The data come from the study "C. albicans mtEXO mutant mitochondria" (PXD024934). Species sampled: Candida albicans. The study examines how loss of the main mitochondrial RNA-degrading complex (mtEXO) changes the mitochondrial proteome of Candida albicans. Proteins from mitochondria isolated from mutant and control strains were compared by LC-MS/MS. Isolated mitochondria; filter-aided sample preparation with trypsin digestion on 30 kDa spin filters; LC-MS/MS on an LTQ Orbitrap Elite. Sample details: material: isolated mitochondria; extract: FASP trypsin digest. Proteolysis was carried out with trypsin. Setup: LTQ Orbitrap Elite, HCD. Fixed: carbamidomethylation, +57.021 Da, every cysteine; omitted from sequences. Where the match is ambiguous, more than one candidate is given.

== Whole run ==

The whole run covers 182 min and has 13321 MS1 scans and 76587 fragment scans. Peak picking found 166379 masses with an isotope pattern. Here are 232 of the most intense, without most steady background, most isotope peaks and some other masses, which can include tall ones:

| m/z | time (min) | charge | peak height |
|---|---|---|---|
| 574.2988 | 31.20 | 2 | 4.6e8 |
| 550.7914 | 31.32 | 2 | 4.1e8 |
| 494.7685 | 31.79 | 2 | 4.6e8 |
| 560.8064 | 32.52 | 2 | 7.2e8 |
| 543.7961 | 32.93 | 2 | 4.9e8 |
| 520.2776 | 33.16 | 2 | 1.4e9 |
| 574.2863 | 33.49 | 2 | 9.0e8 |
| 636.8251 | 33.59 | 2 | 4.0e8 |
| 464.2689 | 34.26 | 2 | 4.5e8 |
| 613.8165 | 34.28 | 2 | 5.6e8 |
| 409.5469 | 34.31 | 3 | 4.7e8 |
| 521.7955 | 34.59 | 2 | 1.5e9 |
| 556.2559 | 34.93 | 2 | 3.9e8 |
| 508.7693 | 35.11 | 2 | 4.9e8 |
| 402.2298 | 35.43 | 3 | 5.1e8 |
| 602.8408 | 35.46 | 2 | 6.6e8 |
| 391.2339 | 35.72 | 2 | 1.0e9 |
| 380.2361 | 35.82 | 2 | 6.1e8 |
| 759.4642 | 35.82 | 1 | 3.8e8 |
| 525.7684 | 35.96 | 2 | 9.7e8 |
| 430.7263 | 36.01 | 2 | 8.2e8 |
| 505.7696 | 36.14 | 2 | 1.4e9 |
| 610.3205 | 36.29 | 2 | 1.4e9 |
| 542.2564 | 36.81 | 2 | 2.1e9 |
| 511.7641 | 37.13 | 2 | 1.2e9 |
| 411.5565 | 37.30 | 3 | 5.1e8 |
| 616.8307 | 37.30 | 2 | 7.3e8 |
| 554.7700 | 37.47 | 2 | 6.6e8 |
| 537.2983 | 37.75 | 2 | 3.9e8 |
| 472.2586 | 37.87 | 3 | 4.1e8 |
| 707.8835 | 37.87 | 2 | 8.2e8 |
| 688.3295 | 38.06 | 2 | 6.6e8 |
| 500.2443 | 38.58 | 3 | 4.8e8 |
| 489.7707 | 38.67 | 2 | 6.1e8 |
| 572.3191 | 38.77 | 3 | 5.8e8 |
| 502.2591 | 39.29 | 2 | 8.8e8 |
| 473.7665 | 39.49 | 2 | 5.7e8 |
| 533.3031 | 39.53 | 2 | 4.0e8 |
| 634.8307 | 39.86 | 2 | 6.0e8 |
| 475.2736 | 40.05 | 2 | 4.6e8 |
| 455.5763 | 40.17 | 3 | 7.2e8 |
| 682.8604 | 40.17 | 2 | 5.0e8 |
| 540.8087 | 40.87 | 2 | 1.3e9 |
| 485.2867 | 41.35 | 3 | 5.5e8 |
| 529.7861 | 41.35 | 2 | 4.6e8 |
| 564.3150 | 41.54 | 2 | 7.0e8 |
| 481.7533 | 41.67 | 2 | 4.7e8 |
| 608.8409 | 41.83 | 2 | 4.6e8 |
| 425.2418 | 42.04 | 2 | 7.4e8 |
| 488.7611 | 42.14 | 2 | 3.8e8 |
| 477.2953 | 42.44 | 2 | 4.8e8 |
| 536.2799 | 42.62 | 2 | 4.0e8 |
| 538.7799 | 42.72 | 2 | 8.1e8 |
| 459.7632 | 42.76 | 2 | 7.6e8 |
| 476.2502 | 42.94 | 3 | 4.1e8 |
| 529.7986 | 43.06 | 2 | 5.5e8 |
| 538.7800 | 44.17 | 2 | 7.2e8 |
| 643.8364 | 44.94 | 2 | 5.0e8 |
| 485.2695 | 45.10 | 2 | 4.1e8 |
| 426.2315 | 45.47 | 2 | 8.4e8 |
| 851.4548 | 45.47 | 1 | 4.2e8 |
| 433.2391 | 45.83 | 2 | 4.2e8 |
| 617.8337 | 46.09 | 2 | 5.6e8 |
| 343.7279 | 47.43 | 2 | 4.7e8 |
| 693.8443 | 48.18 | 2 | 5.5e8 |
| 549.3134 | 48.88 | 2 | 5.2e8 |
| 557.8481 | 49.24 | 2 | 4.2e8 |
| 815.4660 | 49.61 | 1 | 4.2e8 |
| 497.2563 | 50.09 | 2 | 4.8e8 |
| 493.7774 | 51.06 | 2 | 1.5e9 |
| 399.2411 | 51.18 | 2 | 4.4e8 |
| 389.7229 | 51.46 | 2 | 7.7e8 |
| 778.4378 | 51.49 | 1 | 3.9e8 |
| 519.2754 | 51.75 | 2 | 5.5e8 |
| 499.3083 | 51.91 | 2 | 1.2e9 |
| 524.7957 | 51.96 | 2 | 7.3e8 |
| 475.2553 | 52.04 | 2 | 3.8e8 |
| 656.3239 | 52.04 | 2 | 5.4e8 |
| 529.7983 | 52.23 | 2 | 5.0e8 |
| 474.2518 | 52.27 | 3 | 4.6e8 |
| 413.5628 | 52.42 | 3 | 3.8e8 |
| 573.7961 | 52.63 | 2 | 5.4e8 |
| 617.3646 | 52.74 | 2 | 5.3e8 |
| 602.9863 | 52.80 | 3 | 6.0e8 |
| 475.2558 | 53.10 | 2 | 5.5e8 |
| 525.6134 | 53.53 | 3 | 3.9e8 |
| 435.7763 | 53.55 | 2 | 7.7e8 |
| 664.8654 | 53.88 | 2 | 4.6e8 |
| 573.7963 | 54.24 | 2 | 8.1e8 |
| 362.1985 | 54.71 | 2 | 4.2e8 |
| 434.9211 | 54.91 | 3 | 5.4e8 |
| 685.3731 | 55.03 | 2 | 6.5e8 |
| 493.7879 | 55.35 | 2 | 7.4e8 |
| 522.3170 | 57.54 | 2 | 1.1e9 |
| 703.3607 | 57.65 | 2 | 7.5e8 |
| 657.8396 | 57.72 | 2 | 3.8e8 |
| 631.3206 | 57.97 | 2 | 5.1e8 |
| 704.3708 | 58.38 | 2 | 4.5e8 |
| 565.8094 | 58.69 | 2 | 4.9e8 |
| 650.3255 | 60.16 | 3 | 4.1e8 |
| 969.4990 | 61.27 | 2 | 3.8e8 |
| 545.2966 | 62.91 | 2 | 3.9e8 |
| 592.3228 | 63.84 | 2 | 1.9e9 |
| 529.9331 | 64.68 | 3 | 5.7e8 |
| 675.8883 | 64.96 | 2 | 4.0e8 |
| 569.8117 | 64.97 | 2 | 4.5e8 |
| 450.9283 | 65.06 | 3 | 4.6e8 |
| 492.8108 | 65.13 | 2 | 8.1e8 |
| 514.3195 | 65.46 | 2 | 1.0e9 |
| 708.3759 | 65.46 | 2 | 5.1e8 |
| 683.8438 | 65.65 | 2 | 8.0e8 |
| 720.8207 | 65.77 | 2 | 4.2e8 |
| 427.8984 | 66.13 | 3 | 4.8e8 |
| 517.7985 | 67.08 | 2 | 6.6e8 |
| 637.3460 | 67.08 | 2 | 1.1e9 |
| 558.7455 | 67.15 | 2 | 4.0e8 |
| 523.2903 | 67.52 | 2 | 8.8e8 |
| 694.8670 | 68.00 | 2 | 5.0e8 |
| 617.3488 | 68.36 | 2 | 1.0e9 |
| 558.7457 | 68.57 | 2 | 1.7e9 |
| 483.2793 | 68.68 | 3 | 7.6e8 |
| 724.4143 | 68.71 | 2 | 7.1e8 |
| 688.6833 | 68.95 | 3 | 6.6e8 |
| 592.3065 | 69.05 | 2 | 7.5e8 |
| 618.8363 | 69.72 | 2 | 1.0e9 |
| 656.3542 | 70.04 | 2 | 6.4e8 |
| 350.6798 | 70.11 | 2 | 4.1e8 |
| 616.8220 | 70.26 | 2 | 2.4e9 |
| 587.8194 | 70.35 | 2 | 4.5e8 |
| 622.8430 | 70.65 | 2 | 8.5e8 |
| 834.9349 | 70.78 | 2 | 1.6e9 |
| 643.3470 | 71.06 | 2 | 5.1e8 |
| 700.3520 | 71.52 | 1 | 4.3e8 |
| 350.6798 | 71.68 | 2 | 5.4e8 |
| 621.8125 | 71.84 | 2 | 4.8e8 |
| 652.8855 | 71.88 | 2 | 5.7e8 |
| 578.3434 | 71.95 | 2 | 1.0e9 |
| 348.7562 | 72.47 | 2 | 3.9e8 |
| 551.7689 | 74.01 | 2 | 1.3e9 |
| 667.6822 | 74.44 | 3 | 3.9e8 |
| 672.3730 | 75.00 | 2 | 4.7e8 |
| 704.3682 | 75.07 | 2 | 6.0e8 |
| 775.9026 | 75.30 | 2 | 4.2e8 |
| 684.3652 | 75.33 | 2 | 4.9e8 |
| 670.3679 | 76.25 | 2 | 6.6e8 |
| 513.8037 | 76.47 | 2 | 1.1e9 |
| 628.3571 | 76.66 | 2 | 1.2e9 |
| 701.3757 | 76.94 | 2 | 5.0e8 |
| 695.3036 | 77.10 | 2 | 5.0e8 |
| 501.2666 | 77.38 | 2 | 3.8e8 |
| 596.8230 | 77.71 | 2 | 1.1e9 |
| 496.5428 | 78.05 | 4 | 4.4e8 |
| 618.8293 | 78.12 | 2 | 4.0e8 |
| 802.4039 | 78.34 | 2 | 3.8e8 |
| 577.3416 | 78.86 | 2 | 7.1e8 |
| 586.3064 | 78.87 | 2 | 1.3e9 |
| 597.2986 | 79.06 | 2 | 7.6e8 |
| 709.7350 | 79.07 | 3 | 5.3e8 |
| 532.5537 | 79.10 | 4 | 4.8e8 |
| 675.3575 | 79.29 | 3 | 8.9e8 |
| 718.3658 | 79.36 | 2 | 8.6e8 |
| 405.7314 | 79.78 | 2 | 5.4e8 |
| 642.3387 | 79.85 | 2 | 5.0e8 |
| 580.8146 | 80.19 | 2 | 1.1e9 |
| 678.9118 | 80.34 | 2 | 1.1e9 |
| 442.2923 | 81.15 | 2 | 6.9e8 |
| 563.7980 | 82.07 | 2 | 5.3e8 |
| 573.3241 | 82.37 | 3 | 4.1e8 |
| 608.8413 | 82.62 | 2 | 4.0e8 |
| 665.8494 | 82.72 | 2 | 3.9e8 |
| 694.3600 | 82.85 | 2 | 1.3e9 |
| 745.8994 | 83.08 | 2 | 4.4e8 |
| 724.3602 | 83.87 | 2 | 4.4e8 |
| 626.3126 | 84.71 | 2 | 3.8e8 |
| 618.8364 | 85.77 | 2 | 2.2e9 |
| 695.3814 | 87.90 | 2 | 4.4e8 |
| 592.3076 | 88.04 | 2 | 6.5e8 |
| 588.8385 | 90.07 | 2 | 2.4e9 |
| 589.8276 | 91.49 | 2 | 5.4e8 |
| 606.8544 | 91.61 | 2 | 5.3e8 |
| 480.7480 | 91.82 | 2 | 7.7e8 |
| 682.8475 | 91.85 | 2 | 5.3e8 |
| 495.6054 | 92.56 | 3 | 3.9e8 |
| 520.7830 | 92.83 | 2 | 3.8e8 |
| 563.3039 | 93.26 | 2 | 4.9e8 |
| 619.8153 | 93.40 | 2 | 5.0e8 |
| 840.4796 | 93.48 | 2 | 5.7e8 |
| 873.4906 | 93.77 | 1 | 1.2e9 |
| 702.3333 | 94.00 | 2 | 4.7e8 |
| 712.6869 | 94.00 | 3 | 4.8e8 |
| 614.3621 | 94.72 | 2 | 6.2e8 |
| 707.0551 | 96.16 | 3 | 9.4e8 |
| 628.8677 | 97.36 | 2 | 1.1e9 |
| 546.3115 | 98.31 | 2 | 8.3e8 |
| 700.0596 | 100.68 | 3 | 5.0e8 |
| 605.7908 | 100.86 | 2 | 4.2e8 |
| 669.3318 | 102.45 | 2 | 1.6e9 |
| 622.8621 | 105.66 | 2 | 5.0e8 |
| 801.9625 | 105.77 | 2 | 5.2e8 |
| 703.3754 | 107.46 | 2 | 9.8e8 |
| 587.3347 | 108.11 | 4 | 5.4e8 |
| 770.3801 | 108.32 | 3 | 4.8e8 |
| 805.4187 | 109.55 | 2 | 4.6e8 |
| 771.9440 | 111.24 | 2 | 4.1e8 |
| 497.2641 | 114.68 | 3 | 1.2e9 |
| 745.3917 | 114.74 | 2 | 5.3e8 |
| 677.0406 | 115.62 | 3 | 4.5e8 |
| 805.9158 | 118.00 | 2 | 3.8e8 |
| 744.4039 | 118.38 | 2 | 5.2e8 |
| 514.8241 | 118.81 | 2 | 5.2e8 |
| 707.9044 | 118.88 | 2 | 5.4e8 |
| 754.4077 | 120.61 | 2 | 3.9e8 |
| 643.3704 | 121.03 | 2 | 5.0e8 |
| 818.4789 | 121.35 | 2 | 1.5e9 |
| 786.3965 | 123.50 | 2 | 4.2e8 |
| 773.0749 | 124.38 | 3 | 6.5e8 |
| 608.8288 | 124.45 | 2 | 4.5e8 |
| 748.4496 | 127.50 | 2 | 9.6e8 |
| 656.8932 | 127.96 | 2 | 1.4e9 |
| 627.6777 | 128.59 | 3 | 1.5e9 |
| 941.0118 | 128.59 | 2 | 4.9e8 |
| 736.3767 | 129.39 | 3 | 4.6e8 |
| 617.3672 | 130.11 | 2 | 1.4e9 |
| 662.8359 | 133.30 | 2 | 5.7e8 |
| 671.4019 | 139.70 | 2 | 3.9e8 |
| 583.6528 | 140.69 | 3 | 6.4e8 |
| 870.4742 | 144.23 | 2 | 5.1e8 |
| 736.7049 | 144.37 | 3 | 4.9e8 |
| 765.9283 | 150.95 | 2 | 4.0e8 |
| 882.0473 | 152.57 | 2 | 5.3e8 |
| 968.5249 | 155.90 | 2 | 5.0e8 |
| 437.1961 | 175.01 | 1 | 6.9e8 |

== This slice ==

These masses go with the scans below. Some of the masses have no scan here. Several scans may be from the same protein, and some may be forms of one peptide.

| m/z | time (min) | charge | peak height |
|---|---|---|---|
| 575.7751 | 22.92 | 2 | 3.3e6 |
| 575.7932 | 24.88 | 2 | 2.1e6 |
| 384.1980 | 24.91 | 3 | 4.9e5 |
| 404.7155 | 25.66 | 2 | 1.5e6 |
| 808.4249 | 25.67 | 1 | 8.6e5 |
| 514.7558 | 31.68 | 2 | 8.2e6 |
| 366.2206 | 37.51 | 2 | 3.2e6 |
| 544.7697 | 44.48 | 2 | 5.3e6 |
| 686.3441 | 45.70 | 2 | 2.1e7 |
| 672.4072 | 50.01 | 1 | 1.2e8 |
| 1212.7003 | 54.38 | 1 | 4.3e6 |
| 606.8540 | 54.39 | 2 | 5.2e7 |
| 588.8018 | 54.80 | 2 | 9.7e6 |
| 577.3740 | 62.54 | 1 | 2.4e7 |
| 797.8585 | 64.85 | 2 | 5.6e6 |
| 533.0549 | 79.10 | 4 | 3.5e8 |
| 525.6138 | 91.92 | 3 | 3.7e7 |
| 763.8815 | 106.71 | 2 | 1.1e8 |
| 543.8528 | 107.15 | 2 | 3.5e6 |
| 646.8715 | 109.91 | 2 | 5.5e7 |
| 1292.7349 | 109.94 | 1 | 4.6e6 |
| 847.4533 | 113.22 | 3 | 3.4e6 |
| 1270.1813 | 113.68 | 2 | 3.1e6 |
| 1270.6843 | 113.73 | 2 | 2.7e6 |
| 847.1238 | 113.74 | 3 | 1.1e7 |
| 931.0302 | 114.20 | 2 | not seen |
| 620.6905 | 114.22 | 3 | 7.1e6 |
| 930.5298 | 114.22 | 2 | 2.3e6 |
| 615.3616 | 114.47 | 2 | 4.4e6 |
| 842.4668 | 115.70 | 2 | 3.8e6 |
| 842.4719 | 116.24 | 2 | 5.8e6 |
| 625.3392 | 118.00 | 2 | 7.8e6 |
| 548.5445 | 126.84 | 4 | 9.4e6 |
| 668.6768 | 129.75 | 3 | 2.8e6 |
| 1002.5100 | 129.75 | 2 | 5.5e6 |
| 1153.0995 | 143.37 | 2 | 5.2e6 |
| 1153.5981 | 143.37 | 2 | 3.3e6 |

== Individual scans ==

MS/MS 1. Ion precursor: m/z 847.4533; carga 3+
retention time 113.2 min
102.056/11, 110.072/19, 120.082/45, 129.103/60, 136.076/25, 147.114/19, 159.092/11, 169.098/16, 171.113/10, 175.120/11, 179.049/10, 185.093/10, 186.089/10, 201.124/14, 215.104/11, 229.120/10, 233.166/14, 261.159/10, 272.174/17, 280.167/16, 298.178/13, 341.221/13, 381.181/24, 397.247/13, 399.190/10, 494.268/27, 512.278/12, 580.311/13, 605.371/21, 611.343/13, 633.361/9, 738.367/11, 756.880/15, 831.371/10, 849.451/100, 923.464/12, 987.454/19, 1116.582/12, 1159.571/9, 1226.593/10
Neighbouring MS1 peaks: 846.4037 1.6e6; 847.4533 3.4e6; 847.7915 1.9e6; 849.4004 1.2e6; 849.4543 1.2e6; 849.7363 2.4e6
Ions assigned: none
Sequence: unassigned

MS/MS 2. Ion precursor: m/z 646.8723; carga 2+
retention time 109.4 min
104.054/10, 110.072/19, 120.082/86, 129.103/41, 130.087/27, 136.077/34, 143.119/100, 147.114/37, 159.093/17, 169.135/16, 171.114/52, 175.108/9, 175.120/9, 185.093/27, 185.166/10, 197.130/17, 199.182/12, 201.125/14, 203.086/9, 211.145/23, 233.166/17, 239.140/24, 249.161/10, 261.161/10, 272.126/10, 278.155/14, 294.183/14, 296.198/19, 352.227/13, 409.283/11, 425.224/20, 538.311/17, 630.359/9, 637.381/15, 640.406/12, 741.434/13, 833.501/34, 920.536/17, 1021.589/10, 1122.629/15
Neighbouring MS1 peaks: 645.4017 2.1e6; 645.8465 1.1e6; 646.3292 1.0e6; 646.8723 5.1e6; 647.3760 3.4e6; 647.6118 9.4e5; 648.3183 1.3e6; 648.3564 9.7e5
Ions assigned:
mz,ion
147.114,y1 +K
278.155,y2 +M
425.224,y3 +F
538.311,y4 +L
637.381,y5 +V
833.501,y7 +PV
920.536,y8 +S
1021.589,y9 +T
1122.629,y10 +T
171.114,b2 +AV
129.103,y1-H2O
130.087,y1-NH3
143.119,a2
169.135,internal PV-CO
185.093,internal SP
197.130,internal PV
201.125,internal VT
233.166,internal LF-CO
261.161,internal LF
296.198,internal PVV
409.283,internal PVVL
104.054,Imm-M
120.082,Imm-F
Sequence: AVTTSPVVLFMK 99%
Protein: Monothiol glutaredoxin-5, mitochondrial (CAALFM_C107630WA, Q59PW1)

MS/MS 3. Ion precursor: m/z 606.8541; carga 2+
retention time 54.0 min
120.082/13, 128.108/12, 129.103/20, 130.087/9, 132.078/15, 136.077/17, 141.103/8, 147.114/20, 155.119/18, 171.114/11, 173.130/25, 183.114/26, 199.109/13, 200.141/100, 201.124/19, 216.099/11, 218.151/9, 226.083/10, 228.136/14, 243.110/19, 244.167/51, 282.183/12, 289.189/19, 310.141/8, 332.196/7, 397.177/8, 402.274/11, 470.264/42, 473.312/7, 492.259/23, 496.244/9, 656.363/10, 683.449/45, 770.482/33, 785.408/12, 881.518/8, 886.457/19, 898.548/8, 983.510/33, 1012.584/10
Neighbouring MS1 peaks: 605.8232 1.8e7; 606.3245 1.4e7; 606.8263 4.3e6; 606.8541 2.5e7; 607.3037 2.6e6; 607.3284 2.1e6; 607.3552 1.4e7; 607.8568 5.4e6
Ions assigned:
mz,ion
147.114,y1 +K
218.151,y2 +A
289.189,y3 +A
402.274,y4 +I
473.312,y5 +A
683.449,y7 +PL
770.482,y8 +S
898.548,y9 +Q
1012.584,y10 +N
201.124,b2 +VT
129.103,y1-H2O
130.087,y1-NH3
200.141,y2-H2O
881.518,y9-NH3
183.114,b2-H2O
173.130,a2
282.183,internal PLA
Sequence: VTNQSPLAIAAK 99%
Protein: Uncharacterized protein (CAALFM_C403960WA, A0A1D8PLZ2)
Probable co-eluting peptide: NLPTESVPEPK, 2+, precursor 605.82. Ions: b2 228.136, y2 244.167, y4 470.264, y6 656.363, y7 785.408, y8 886.457, y9 983.510

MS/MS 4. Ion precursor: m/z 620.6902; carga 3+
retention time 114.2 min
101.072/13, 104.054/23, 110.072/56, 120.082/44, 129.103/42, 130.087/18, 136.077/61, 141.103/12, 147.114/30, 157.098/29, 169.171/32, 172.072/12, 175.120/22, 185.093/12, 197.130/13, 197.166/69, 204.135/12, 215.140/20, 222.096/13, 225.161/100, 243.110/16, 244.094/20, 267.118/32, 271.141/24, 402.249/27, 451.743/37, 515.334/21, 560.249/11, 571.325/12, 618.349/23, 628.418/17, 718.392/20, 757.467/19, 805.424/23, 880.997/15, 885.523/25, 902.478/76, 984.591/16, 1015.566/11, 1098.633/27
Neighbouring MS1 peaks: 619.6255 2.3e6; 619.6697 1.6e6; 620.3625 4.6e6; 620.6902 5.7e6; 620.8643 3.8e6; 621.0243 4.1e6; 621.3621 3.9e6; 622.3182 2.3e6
Ions assigned:
mz,ion
175.120,y1 +R
402.249,y3 +LN
515.334,y4 +I
628.418,y5 +L
757.467,y6 +E
885.523,y7 +Q
984.591,y8 +V
1098.633,y9 +N
618.349,y10 2+ +H
880.997,y16 2+
157.098,b2 +VG
271.141,b3 +N
129.103,a2
243.110,internal GNA
101.072,Imm-Q
110.072,Imm-H
Sequence: VGNALGLHNVQELILNR 99%
Protein: tRNA (Cytosine-5-)-methyltransferase (CAALFM_CR04300WA, A0A1D8PSR2)

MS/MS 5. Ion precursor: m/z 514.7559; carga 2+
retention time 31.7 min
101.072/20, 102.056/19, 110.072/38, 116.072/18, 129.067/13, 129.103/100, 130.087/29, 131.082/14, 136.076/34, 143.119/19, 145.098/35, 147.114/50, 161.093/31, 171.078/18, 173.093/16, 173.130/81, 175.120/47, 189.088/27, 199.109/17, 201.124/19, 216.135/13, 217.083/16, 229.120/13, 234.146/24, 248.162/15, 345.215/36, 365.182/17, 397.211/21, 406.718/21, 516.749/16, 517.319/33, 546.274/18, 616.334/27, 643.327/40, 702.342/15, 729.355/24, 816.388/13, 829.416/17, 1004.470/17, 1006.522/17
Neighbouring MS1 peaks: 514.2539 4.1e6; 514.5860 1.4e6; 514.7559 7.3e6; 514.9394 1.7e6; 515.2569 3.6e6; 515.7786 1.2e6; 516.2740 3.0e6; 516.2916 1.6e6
Ions assigned:
mz,ion
147.114,y1 +K
234.146,y2 +S
397.211,y3 +Y
189.088,b2 +TS
129.103,y1-H2O
130.087,y1-NH3
216.135,y2-H2O
171.078,b2-H2O
161.093,a2
102.056,Imm-E
136.076,Imm-Y
Sequence: TSEEALYSK isolated at M+1 98%
Protein: Homoserine dehydrogenase (HOM6, Q5AIA2)

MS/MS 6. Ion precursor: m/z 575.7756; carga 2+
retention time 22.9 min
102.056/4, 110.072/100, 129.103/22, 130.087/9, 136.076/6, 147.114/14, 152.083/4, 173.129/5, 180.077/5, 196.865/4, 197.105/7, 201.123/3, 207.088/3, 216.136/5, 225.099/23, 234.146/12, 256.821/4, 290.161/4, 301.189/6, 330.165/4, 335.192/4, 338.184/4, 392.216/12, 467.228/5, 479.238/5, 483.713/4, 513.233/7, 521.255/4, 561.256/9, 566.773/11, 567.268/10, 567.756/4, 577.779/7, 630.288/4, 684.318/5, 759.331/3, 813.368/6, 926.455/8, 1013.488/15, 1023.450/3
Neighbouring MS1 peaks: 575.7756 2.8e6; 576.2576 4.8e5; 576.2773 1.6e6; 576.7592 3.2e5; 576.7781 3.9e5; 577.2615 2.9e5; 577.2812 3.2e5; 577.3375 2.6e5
Ions assigned:
mz,ion
147.114,y1 +K
234.146,y2 +S
335.192,y3 +T
392.216,y4 +G
521.255,y5 +E
684.318,y6 +Y
813.368,y7 +E
926.455,y8 +I
1013.488,y9 +S
225.099,b2 +HS
338.184,b3 +I
467.228,b4 +E
630.288,b5 +Y
759.331,b6 +E
129.103,y1-H2O
130.087,y1-NH3
216.136,y2-H2O
207.088,b2-H2O
197.105,a2
566.773,prec-H2O 2+
567.268,prec-NH3 2+
173.129,internal SI-CO
201.123,internal SI
330.165,internal SIE
102.056,Imm-E
110.072,Imm-H
136.076,Imm-Y
Sequence: HSIEYEGTSK 99%
Protein: Cullin-associated NEDD8-dissociated protein 1 (TIP120, Q5ADW3)

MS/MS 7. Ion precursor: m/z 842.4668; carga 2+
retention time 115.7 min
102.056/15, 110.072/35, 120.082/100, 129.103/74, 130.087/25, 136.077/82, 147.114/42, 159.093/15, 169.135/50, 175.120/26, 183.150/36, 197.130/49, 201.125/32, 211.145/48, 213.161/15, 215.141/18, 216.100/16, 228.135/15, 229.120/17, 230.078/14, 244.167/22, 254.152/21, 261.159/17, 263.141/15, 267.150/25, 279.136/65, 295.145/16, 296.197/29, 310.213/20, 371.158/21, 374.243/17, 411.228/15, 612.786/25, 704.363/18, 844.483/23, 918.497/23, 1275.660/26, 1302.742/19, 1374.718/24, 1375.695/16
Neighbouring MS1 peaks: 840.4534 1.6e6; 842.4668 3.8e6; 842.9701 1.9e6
Ions assigned:
mz,ion
147.114,y1 +K
374.243,y3 +NL
704.363,y6 +NTD
918.497,y8 +TI
1275.660,y11 +DEL
1374.718,y12 +V
211.145,b2 +IP
310.213,b3 +V
129.103,y1-H2O
130.087,y1-NH3
183.150,a2
296.197,internal PVV
411.228,internal PVVD
102.056,Imm-E
Sequence: IPVVDELTINTDNLK 99%
Protein: Cullin-associated NEDD8-dissociated protein 1 (TIP120, Q5ADW3)

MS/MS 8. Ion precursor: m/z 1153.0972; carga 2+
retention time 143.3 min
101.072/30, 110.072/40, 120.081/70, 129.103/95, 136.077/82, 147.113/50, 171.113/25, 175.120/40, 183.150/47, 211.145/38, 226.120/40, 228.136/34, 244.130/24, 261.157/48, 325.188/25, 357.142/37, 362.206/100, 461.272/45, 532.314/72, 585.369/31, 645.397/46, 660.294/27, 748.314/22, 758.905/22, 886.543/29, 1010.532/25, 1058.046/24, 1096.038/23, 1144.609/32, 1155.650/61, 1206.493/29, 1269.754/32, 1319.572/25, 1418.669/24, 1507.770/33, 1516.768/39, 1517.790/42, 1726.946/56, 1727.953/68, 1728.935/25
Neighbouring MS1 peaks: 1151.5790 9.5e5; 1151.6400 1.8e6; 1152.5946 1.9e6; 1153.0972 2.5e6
Ions assigned:
mz,ion
147.113,y1 +K
261.157,y2 +N
362.206,y3 +T
461.272,y4 +V
532.314,y5 +A
645.397,y6 +L
886.543,y8 +QL
1269.754,y12
1096.038,y21 2+
211.145,b2 +LP
748.314,b7
1206.493,b12
1319.572,b13 +L
1418.669,b14 +V
129.103,y1-H2O
244.130,y2-NH3
183.150,a2
171.113,internal AV
228.136,internal NL
357.142,internal PSGD
101.072,Imm-Q
136.077,Imm-Y
Sequence: LPSGDYDDTAGNLVQLLAVTNK isolated at M+1 99%
Protein: Cullin-associated NEDD8-dissociated protein 1 (TIP120, Q5ADW3)

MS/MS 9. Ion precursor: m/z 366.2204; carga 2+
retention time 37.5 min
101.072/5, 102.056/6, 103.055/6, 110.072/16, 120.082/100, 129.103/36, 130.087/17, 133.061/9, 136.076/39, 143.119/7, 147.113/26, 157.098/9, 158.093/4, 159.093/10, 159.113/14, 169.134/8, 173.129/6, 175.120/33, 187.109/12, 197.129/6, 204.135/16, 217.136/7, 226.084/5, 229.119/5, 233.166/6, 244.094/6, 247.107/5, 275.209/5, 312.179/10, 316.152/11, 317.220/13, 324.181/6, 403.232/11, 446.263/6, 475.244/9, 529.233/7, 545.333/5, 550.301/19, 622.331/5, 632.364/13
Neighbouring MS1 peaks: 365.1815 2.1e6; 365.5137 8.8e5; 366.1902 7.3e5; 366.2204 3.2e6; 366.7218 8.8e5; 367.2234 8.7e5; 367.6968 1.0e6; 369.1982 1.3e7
Ions assigned:
mz,ion
147.113,y1 +K
204.135,y2 +G
317.220,y3 +I
446.263,y4 +E
545.333,y5 +V
632.364,y6 +S
187.109,b2 +VS
129.103,y1-H2O
130.087,y1-NH3
159.113,a2
316.152,internal SVE
102.056,Imm-E
Sequence: VSVEIGK 95%
Protein: Homoserine dehydrogenase (HOM6, Q5AIA2)

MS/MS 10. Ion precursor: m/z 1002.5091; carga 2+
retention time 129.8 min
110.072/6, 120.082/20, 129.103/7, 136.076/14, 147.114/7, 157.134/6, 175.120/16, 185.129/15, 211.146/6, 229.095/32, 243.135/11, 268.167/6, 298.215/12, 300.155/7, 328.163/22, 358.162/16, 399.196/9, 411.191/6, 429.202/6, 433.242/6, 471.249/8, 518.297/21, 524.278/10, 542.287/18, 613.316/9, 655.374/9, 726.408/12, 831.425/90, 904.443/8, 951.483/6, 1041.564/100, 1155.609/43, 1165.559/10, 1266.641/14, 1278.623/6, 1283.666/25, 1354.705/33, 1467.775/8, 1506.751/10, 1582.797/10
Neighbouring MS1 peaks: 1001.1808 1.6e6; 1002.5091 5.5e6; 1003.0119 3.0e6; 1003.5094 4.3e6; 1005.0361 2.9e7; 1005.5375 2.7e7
Ions assigned:
mz,ion
147.114,y1 +K
433.242,y4 +NTA
904.443,y9
1165.559,y11 +NF
1506.751,y14 +DII
229.095,b2 +NN
328.163,b3 +V
399.196,b4 +A
129.103,y1-H2O
120.082,Imm-F
Sequence: NNVAVDIINFGEEGVNTAK 99%
Protein: Proteasome regulatory particle base subunit (RPN10, Q59X29)

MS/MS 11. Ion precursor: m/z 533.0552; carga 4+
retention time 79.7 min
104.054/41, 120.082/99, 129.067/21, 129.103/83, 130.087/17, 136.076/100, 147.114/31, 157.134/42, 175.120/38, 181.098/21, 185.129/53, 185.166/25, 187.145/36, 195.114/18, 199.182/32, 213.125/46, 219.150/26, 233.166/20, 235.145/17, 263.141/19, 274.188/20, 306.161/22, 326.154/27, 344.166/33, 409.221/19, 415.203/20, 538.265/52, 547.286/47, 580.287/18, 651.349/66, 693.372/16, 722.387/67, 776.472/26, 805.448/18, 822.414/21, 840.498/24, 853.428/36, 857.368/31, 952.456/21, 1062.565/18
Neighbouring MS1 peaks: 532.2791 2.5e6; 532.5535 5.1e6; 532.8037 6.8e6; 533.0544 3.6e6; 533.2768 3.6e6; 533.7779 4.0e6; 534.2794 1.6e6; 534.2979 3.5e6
Ions assigned: none
Sequence: no peptide assigned

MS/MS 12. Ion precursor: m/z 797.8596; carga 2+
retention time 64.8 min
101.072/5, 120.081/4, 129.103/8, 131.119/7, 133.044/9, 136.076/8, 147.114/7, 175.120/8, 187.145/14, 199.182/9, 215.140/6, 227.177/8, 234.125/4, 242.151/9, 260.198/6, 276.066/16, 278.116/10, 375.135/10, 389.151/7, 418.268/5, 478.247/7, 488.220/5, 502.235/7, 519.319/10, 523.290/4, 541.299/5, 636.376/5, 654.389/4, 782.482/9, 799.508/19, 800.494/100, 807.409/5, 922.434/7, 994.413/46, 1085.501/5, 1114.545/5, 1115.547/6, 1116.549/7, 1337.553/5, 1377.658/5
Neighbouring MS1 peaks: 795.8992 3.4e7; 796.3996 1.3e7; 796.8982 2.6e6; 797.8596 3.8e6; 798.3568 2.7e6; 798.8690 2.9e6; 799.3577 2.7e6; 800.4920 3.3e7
Ions assigned:
mz,ion
175.120,y1 +R
478.247,y4 +ATM
994.413,y9
227.177,b2 +IL
502.235,b4 +CD
199.182,a2
133.044,Imm-C(cam)
Sequence: ILCDVPCSGDATMR 90%
Protein: tRNA (Cytosine-5-)-methyltransferase (CAALFM_CR04300WA, A0A1D8PSR2)

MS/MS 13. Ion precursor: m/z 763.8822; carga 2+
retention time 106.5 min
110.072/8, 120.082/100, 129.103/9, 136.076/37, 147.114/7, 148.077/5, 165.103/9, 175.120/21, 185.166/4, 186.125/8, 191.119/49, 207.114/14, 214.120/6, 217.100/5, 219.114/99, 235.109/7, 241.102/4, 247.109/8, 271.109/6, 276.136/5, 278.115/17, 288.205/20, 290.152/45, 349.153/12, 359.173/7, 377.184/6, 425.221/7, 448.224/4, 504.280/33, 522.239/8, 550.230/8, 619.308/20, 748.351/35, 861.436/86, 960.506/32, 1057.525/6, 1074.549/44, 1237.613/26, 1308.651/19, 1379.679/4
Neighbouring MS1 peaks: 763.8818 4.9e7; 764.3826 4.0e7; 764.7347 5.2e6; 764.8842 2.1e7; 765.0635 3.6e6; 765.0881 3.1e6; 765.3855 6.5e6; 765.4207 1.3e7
Ions assigned:
mz,ion
175.120,y1 +R
288.205,y2 +L
504.280,y4 +SE
619.308,y5 +D
748.351,y6 +E
861.436,y7 +L
960.506,y8 +V
1074.549,y9 +N
1237.613,y10 +Y
1308.651,y11 +A
1379.679,y12 +A
219.114,b2 +FA
290.152,b3 +A
1057.525,y9-NH3
550.230,b5-NH3
191.119,a2
186.125,internal NV-CO
207.114,internal AY-CO
214.120,internal NV
235.109,internal AY
278.115,internal YN
349.153,internal AYN
377.184,internal YNV
448.224,internal AYNV
120.082,Imm-F
136.076,Imm-Y
Sequence: FAAYNVLEDSELR 99%
Protein: Monothiol glutaredoxin-5, mitochondrial (CAALFM_C107630WA, Q59PW1)

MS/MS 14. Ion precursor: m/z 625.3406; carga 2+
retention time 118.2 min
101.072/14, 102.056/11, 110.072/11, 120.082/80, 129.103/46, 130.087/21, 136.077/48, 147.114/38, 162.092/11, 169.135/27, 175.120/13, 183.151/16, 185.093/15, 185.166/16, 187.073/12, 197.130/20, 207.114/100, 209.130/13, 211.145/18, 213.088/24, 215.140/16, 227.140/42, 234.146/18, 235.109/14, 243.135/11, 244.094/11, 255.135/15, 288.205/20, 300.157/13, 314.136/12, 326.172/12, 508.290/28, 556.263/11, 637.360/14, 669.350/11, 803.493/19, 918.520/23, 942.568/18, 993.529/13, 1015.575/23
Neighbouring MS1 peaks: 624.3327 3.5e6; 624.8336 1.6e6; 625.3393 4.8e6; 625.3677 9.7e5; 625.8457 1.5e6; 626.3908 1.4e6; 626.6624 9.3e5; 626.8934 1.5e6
Ions assigned:
mz,ion
147.114,y1 +K
234.146,y2 +S
803.493,y7
918.520,y8 +D
1015.575,y9 +P
508.290,y9 2+
235.109,b2 +SF
129.103,y1-H2O
130.087,y1-NH3
207.114,a2
185.093,internal PD-CO
197.130,internal TL-H2O
213.088,internal PD
215.140,internal TL
243.135,internal LE
314.136,internal PDT
556.263,internal PDTLE
669.350,internal PDTLEL
102.056,Imm-E
120.082,Imm-F
Sequence: SFPDTLELLSK 99%
Protein: Cullin-associated NEDD8-dissociated protein 1 (TIP120, Q5ADW3)

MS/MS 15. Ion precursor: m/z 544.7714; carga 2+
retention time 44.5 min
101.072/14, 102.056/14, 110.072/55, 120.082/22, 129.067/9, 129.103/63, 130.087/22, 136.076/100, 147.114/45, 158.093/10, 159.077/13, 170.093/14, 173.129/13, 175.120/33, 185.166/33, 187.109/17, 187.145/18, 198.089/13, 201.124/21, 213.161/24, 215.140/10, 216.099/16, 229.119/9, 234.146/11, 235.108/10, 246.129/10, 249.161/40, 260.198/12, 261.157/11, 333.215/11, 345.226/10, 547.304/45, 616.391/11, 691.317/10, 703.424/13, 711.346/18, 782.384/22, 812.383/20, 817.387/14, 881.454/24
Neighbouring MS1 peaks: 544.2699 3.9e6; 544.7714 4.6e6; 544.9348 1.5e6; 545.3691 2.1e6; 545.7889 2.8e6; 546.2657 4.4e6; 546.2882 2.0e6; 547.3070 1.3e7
Ions assigned:
mz,ion
147.114,y1 +K
234.146,y2 +S
812.383,y7
129.103,y1-H2O
130.087,y1-NH3
249.161,a2
102.056,Imm-E
120.082,Imm-F
136.076,Imm-Y
Sequence: YLSNETFSK 55%; alternatively none of these 45%
Protein: Cullin-associated NEDD8-dissociated protein 1 (TIP120, Q5ADW3), if the peptide is right

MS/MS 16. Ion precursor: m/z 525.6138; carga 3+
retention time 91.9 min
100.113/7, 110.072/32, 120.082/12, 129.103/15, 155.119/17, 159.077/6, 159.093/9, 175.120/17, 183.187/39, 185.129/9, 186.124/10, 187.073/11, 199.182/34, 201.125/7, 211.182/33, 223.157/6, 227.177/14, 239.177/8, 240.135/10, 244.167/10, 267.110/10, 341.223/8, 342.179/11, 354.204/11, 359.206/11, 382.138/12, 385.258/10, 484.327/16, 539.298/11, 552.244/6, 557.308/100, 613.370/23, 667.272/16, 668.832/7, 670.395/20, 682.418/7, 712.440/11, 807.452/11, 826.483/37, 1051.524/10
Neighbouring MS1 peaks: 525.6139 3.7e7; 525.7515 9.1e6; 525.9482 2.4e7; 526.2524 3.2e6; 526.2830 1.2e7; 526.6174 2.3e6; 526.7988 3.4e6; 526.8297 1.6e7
Ions assigned:
mz,ion
129.103,y1-H2O
Sequence: (pyro)-QSIIALGEAYGRADK 35%; alternatively none of these 65%
Protein: Cullin-associated NEDD8-dissociated protein 1 (TIP120, Q5ADW3), if the peptide is right

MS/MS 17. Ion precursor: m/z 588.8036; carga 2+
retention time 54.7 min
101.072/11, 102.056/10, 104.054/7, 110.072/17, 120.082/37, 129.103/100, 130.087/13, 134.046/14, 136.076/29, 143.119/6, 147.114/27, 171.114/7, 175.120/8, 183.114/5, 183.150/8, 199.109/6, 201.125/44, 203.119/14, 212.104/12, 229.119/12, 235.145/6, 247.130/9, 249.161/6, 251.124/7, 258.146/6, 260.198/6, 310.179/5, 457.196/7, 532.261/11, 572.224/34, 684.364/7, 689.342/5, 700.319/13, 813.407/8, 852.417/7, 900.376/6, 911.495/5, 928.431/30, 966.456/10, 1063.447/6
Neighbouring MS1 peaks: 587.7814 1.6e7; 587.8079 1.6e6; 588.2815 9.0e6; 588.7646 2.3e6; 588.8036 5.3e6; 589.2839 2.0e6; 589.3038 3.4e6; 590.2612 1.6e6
Ions assigned:
mz,ion
147.114,y1 +K
689.342,y6
852.417,y7 +Y
966.456,y8 +N
532.261,y9 2+ +P
129.103,y1-H2O
130.087,y1-NH3
258.146,y2-NH3
183.150,a2
101.072,Imm-Q
136.076,Imm-Y
Sequence: LPNYDADIQK 99%
Protein: Homoserine dehydrogenase (HOM6, Q5AIA2)

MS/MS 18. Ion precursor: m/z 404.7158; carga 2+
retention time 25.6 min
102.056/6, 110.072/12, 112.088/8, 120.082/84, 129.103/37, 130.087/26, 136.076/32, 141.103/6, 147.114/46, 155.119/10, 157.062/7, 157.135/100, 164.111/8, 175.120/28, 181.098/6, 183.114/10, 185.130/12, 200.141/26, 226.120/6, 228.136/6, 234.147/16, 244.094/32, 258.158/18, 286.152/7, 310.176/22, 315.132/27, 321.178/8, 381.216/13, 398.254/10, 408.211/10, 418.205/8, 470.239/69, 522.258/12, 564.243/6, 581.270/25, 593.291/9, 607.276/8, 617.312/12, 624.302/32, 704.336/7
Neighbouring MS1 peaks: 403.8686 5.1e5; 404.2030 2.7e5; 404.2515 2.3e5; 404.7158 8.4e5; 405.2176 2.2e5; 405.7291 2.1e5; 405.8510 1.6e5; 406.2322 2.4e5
Ions assigned:
mz,ion
147.114,y1 +K
234.147,y2 +S
381.216,y3 +F
624.302,y5 +NE
185.130,b2 +AL
129.103,y1-H2O
130.087,y1-NH3
607.276,y5-NH3
157.135,a2
200.141,internal LN-CO
228.136,internal LN
244.094,internal NE
102.056,Imm-E
120.082,Imm-F
Sequence: ALNEFSK 95%
Protein: Replication termination factor 2 (CAALFM_C105800CA, Q5AA12)

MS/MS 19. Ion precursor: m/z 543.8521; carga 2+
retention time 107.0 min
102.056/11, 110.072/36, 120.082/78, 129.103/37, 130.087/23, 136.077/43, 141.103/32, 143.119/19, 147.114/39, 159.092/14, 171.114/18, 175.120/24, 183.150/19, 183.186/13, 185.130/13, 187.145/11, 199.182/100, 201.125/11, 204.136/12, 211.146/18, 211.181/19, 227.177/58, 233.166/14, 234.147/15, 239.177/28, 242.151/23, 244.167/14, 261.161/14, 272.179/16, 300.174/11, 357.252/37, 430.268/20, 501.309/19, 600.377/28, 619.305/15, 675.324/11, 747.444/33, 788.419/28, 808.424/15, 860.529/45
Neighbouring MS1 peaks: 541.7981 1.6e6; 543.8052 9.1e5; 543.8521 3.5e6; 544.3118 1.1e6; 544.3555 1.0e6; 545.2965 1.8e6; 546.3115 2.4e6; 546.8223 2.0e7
Ions assigned:
mz,ion
147.114,y1 +K
357.252,y3 +PI
501.309,y5 +GS
600.377,y6 +V
747.444,y7 +F
860.529,y8 +I
227.177,b2 +II
129.103,y1-H2O
130.087,y1-NH3
242.151,y5-H2O 2+
199.182,a2
183.150,internal PI-CO
211.146,internal PI
233.166,internal IF-CO
261.161,internal IF
120.082,Imm-F
Sequence: IIIFVGSPIK 99%
Protein: Proteasome regulatory particle base subunit (RPN10, Q59X29)

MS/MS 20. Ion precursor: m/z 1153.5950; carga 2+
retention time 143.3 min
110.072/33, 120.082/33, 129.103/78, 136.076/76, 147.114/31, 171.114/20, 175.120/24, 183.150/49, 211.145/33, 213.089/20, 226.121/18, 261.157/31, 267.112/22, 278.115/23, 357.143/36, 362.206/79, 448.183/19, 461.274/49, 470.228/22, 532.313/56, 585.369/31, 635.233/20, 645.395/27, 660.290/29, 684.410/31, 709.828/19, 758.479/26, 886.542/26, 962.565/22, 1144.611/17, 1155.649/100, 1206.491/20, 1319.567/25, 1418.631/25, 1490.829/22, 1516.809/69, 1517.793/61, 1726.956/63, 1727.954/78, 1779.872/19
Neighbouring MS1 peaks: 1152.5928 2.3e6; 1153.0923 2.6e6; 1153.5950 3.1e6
Ions assigned:
mz,ion
147.114,y1 +K
261.157,y2 +N
362.206,y3 +T
461.274,y4 +V
532.313,y5 +A
645.395,y6 +L
758.479,y7 +L
886.542,y8 +Q
211.145,b2 +LP
470.228,b5 +SGD
1206.491,b12
1319.567,b13 +L
129.103,y1-H2O
183.150,a2
357.143,internal PSGD
635.233,internal PSGDYD
136.076,Imm-Y
Sequence: LPSGDYDDTAGNLVQLLAVTNK isolated at M+2 98%
Protein: Cullin-associated NEDD8-dissociated protein 1 (TIP120, Q5ADW3)

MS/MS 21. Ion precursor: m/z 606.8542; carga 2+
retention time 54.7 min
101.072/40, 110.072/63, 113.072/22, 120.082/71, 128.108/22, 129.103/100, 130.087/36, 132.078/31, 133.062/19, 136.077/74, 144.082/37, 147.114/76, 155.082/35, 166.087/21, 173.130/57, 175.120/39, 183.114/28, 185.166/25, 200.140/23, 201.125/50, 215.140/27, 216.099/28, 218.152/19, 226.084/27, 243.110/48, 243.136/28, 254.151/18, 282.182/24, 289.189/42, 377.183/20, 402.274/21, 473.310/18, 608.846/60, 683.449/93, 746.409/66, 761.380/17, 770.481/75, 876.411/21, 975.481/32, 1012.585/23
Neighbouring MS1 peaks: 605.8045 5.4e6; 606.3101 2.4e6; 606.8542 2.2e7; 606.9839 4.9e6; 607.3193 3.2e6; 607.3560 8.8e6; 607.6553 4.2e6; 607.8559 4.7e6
Same precursor as scan 3. Recurring here: that scan's y1, y2, y3, y4, y5, y7, y8 and y10.
Ions assigned:
mz,ion
147.114,y1 +K
218.152,y2 +A
289.189,y3 +A
402.274,y4 +I
473.310,y5 +A
683.449,y7 +PL
770.481,y8 +S
1012.585,y10 +NQ
201.125,b2 +VT
129.103,y1-H2O
130.087,y1-NH3
200.140,y2-H2O
183.114,b2-H2O
173.130,a2
282.182,internal PLA
101.072,Imm-Q
Sequence: VTNQSPLAIAAK 99%
Protein: Uncharacterized protein (CAALFM_C403960WA, A0A1D8PLZ2)

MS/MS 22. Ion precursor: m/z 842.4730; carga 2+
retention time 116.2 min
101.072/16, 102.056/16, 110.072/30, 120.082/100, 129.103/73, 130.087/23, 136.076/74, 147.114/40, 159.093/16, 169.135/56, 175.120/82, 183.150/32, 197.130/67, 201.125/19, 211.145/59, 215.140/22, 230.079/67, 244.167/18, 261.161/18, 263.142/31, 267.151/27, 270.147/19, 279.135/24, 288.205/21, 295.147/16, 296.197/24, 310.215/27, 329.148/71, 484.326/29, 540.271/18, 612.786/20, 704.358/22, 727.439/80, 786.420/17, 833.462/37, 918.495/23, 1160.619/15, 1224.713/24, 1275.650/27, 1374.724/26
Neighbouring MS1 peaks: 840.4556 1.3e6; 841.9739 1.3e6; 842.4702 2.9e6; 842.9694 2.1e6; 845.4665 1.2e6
The same precursor as scan 7. Recurring here: scan 7's b2, b3, y1, y6, y8, y11 and y12.
Ions assigned:
mz,ion
147.114,y1 +K
704.358,y6
918.495,y8 +TI
1160.619,y10 +EL
1275.650,y11 +D
1374.724,y12 +V
211.145,b2 +IP
310.215,b3 +V
129.103,y1-H2O
130.087,y1-NH3
183.150,a2
833.462,prec-H2O 2+
296.197,internal PVV
540.271,internal PVVDE
102.056,Imm-E
Sequence: IPVVDELTINTDNLK 90%
Protein: Cullin-associated NEDD8-dissociated protein 1 (TIP120, Q5ADW3)

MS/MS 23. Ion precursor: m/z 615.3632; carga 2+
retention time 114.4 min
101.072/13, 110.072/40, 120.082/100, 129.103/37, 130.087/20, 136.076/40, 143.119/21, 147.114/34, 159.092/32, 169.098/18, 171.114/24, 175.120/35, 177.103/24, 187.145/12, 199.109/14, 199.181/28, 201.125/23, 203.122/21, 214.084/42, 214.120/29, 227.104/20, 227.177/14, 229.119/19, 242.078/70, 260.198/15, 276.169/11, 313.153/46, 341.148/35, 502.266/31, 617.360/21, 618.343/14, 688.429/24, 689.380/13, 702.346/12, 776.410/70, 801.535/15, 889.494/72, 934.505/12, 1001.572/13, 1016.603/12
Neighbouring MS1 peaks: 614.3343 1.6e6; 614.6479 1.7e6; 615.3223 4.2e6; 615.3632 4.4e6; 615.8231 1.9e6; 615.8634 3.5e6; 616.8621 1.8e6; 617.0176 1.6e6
Ions assigned:
mz,ion
147.114,y1 +K
260.198,y2 +I
688.429,y6
1016.603,y9 +NTL
214.120,b2 +VN
129.103,y1-H2O
130.087,y1-NH3
Sequence: VNNTLLDSLIK 90%
Protein: Cullin-associated NEDD8-dissociated protein 1 (TIP120, Q5ADW3)

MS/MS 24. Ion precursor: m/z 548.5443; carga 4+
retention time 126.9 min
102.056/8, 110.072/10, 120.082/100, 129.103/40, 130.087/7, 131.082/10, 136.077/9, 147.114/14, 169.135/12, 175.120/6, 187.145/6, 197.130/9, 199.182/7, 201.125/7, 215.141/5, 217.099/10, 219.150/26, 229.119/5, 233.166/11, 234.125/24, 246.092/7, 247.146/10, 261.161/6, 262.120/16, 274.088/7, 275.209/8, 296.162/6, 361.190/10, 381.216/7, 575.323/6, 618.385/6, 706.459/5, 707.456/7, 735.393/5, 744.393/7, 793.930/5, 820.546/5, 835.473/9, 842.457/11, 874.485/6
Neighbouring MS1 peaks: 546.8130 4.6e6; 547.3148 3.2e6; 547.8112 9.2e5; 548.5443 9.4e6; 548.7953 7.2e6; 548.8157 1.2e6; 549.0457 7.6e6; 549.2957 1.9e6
Ions assigned:
mz,ion
147.114,y1 +K
275.209,y2 +K
618.385,y5 +TEL
744.393,y12 2+
793.930,y13 2+ +V
842.457,y14 2+ +P
247.146,b2 +VF
361.190,b3 +N
129.103,y1-H2O
130.087,y1-NH3
735.393,y12-H2O 2+
219.150,a2
169.135,internal PV-CO
187.145,internal IT-CO
197.130,internal PV
201.125,internal VE-CO
215.141,internal IT
229.119,internal VE
234.125,internal FN-CO
262.120,internal FN
102.056,Imm-E
110.072,Imm-H
120.082,Imm-F
Sequence: VFNFPVEFDHEVITELKK 90%
Protein: Cullin-associated NEDD8-dissociated protein 1 (TIP120, Q5ADW3)

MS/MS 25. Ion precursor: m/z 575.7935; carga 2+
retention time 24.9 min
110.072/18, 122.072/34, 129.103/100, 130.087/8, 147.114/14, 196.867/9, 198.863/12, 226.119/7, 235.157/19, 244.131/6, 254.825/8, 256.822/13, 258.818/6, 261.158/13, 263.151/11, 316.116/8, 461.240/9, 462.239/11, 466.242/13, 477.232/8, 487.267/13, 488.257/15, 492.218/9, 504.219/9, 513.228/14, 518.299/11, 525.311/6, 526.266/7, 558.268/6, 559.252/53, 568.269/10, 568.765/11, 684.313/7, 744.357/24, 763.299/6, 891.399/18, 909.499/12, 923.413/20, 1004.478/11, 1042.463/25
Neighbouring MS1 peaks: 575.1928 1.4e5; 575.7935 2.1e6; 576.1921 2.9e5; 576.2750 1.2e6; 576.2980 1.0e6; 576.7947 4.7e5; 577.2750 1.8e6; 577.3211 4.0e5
Ions assigned:
mz,ion
147.114,y1 +K
261.158,y2 +N
461.240,y4 +AE
923.413,y8
526.266,y9 2+ +K
1004.478,b9
129.103,y1-H2O
130.087,y1-NH3
244.131,y2-NH3
744.357,b7-NH3
Sequence: VKDEAFAENK 99%
Protein: Homoserine dehydrogenase (HOM6, Q5AIA2)

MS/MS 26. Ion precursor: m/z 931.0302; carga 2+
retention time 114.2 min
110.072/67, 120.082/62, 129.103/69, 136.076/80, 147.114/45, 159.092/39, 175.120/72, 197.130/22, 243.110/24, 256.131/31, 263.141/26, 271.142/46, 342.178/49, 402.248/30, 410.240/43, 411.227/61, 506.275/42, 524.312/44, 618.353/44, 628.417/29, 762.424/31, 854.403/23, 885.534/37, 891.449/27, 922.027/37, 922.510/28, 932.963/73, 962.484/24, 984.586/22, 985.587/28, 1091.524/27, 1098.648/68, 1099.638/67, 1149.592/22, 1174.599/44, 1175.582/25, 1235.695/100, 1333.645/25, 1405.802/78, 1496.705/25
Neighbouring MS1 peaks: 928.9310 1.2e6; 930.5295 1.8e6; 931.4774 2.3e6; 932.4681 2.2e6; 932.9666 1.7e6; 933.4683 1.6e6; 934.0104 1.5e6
Ions assigned:
mz,ion
175.120,y1 +R
402.248,y3 +LN
628.417,y5 +LI
984.586,y8 +VQE
1098.648,y9 +N
1235.695,y10 +H
618.353,y10 2+
1405.802,y12 +GL
271.142,b3 +VGN
342.178,b4 +A
762.424,b8
129.103,a2
922.027,prec-NH3 2+
243.110,internal GNA
110.072,Imm-H
985.587,y8 iso1
Sequence: VGNALGLHNVQELILNR isolated at M+1 99%
Protein: tRNA (Cytosine-5-)-methyltransferase (CAALFM_CR04300WA, A0A1D8PSR2)

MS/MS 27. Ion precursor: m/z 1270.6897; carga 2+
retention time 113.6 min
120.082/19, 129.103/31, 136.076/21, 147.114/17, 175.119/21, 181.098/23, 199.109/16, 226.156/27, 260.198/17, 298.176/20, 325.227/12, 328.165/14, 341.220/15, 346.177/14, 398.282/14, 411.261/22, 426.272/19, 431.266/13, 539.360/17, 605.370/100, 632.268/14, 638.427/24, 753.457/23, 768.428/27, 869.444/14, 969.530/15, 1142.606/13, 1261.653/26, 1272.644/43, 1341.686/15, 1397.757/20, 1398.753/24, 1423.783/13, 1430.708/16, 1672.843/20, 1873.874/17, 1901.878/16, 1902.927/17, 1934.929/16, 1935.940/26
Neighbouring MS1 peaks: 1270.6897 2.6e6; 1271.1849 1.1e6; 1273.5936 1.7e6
Ions assigned:
mz,ion
147.114,y1 +K
260.198,y2 +I
605.370,y5 +PTF
768.428,y6 +Y
1397.757,y12
226.156,b2 +KP
426.272,b4 +TV
539.360,b5 +L
638.427,b6 +V
753.457,b7 +D
1142.606,b11
1423.783,b14 +PAI
129.103,y1-H2O
1261.653,prec-NH3 2+
181.098,internal PT-H2O
199.109,internal PT
298.176,internal PTV
328.165,internal PTF-H2O
346.177,internal PTF
411.261,internal PTVL
120.082,Imm-F
136.076,Imm-Y
1398.753,y12 iso1
Sequence: KPTVLVDNTSSPAIANYYPTFIK isolated at M+1 98%
Protein: Homoserine dehydrogenase (HOM6, Q5AIA2)

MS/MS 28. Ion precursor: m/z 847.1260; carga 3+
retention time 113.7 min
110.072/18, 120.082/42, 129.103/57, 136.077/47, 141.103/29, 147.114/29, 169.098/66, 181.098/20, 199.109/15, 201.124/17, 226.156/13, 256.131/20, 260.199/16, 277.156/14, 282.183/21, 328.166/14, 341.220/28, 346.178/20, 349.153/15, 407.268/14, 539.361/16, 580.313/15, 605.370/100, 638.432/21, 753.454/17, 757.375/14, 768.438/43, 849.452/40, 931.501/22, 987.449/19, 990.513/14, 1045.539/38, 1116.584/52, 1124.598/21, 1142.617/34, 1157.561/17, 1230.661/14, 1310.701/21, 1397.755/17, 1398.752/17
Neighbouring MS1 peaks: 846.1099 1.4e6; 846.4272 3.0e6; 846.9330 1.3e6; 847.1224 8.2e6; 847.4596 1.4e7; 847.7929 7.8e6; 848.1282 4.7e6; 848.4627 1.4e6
Ions assigned:
mz,ion
147.114,y1 +K
260.199,y2 +I
407.268,y3 +F
605.370,y5 +PT
768.438,y6 +Y
931.501,y7 +Y
1045.539,y8 +N
1116.584,y9 +A
1397.755,y12 +PAI
226.156,b2 +KP
539.361,b5 +TVL
638.432,b6 +V
753.454,b7 +D
1142.617,b11
1310.701,b13 +PA
129.103,y1-H2O
1124.598,b11-H2O
141.103,internal PA-CO
169.098,internal PA
181.098,internal PT-H2O
199.109,internal PT
201.124,internal TV
256.131,internal SPA
282.183,internal PAI
328.166,internal PTF-H2O
346.178,internal PTF
349.153,internal ANY
120.082,Imm-F
136.077,Imm-Y
1398.752,y12 iso1
Sequence: KPTVLVDNTSSPAIANYYPTFIK 99%
Protein: Homoserine dehydrogenase (HOM6, Q5AIA2)

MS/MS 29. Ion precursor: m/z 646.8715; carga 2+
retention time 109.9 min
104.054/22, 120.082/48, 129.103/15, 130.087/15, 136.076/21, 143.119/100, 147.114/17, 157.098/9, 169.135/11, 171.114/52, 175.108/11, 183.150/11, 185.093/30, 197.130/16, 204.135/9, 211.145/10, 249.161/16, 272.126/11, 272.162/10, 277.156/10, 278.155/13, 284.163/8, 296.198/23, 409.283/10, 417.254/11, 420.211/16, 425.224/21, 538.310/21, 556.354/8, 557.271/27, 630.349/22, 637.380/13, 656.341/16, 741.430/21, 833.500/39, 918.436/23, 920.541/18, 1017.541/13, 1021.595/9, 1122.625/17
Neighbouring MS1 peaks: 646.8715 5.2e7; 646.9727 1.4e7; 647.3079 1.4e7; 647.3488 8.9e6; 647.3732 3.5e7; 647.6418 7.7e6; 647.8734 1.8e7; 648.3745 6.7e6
The same precursor as scan 2. The peaks in common include that scan's y1, y2, y3, y4, y5, y7, y8 and y10.
Ions assigned:
mz,ion
147.114,y1 +K
278.155,y2 +M
425.224,y3 +F
538.310,y4 +L
637.380,y5 +V
833.500,y7 +PV
417.254,y7 2+
920.541,y8 +S
1122.625,y10 +TT
171.114,b2 +AV
272.162,b3 +T
129.103,y1-H2O
130.087,y1-NH3
143.119,a2
157.098,internal SP-CO
169.135,internal PV-CO
185.093,internal SP
197.130,internal PV
284.163,internal SPV
296.198,internal PVV
409.283,internal PVVL
556.354,internal PVVLF
104.054,Imm-M
120.082,Imm-F
Sequence: AVTTSPVVLFMK 99%
Protein: Monothiol glutaredoxin-5, mitochondrial (CAALFM_C107630WA, Q59PW1)

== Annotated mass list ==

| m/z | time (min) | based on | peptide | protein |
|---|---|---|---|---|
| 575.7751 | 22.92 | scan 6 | HSIEYEGTSK | TIP120 |
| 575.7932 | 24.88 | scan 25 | VKDEAFAENK | HOM6 |
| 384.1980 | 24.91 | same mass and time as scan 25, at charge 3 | VKDEAFAENK | HOM6 |
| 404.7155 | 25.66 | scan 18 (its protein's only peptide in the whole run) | ALNEFSK | Replication termination factor 2 (Q5AA12) (rests on one peptide) |
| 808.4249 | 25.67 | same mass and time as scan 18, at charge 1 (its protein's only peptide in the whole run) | ALNEFSK | Replication termination factor 2 (Q5AA12) (rests on one peptide) |
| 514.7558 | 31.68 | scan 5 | TSEEALYSK isolated at M+1 | HOM6 |
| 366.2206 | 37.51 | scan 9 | VSVEIGK | HOM6 |
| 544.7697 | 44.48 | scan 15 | YLSNETFSK (uncertain) | TIP120, if the peptide is right |
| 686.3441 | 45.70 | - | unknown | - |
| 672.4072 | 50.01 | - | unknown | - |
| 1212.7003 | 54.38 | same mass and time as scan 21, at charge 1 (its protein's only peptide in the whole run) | VTNQSPLAIAAK | Uncharacterized protein (A0A1D8PLZ2) (rests on one peptide) |
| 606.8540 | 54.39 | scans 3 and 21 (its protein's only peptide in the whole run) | VTNQSPLAIAAK | Uncharacterized protein (A0A1D8PLZ2) (rests on one peptide) |
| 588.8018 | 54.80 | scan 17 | LPNYDADIQK | HOM6 |
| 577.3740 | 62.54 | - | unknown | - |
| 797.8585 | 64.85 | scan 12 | ILCDVPCSGDATMR | tRNA (Cytosine-5-)-methyltransferase (A0A1D8PSR2) |
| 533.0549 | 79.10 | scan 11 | unknown | - |
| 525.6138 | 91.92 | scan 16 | (pyro)-QSIIALGEAYGRADK (only a guess) | TIP120, if the peptide is right |
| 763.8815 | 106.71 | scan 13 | FAAYNVLEDSELR | Monothiol glutaredoxin-5, mitochondrial (Q59PW1) |
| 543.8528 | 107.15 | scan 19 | IIIFVGSPIK | RPN10 |
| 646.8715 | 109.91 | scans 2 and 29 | AVTTSPVVLFMK | Monothiol glutaredoxin-5, mitochondrial (Q59PW1) |
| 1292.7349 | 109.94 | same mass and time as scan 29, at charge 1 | AVTTSPVVLFMK | Monothiol glutaredoxin-5, mitochondrial (Q59PW1) |
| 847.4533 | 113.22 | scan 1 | unknown | - |
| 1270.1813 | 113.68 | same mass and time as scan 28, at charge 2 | KPTVLVDNTSSPAIANYYPTFIK | HOM6 |
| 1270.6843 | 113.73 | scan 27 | KPTVLVDNTSSPAIANYYPTFIK isolated at M+1 | HOM6 |
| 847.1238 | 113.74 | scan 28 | KPTVLVDNTSSPAIANYYPTFIK | HOM6 |
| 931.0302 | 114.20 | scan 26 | VGNALGLHNVQELILNR isolated at M+1 | tRNA (Cytosine-5-)-methyltransferase (A0A1D8PSR2) |
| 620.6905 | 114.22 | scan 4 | VGNALGLHNVQELILNR | tRNA (Cytosine-5-)-methyltransferase (A0A1D8PSR2) |
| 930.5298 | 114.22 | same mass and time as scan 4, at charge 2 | VGNALGLHNVQELILNR | tRNA (Cytosine-5-)-methyltransferase (A0A1D8PSR2) |
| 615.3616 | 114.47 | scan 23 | VNNTLLDSLIK | TIP120 |
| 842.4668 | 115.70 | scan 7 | IPVVDELTINTDNLK | TIP120 |
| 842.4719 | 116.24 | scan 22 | IPVVDELTINTDNLK | TIP120 |
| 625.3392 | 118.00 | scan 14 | SFPDTLELLSK | TIP120 |
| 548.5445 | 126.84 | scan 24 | VFNFPVEFDHEVITELKK | TIP120 |
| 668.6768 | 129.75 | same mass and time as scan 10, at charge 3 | NNVAVDIINFGEEGVNTAK | RPN10 |
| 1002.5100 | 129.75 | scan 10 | NNVAVDIINFGEEGVNTAK | RPN10 |
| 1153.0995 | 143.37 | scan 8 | LPSGDYDDTAGNLVQLLAVTNK isolated at M+1 | TIP120 |
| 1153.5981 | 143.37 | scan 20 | LPSGDYDDTAGNLVQLLAVTNK isolated at M+2 | TIP120 |

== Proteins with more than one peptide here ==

- Scans 2, 13 and 29: 2 peptides of Monothiol glutaredoxin-5, mitochondrial (CAALFM_C107630WA, Q59PW1). These scans cover residues 50-61 and 89-101 of its 175 residues.
- Scans 4, 12 and 26: 2 peptides of tRNA (Cytosine-5-)-methyltransferase (CAALFM_CR04300WA, A0A1D8PSR2). These scans cover residues 260-273 and 284-300 of its 713 residues.
- Scans 5, 9, 17, 25, 27 and 28: 5 peptides of Homoserine dehydrogenase (HOM6, Q5AIA2). These scans cover residues 40-48, 81-103, 262-281 and 296-302 of its 359 residues.
- Scans 6, 7, 8, 14, 20, 22, 23 and 24: 6 peptides of Cullin-associated NEDD8-dissociated protein 1 (TIP120, Q5ADW3). These scans cover residues 391-401, 601-610, 662-683, 895-912, 920-934 and 955-965 of its 1195 residues. Scans 15 and 16 may belong here too.
- Scans 10 and 19: 2 peptides of Proteasome regulatory particle base subunit (RPN10, Q59X29). These scans cover residues 110-119 and 135-153 of its 279 residues.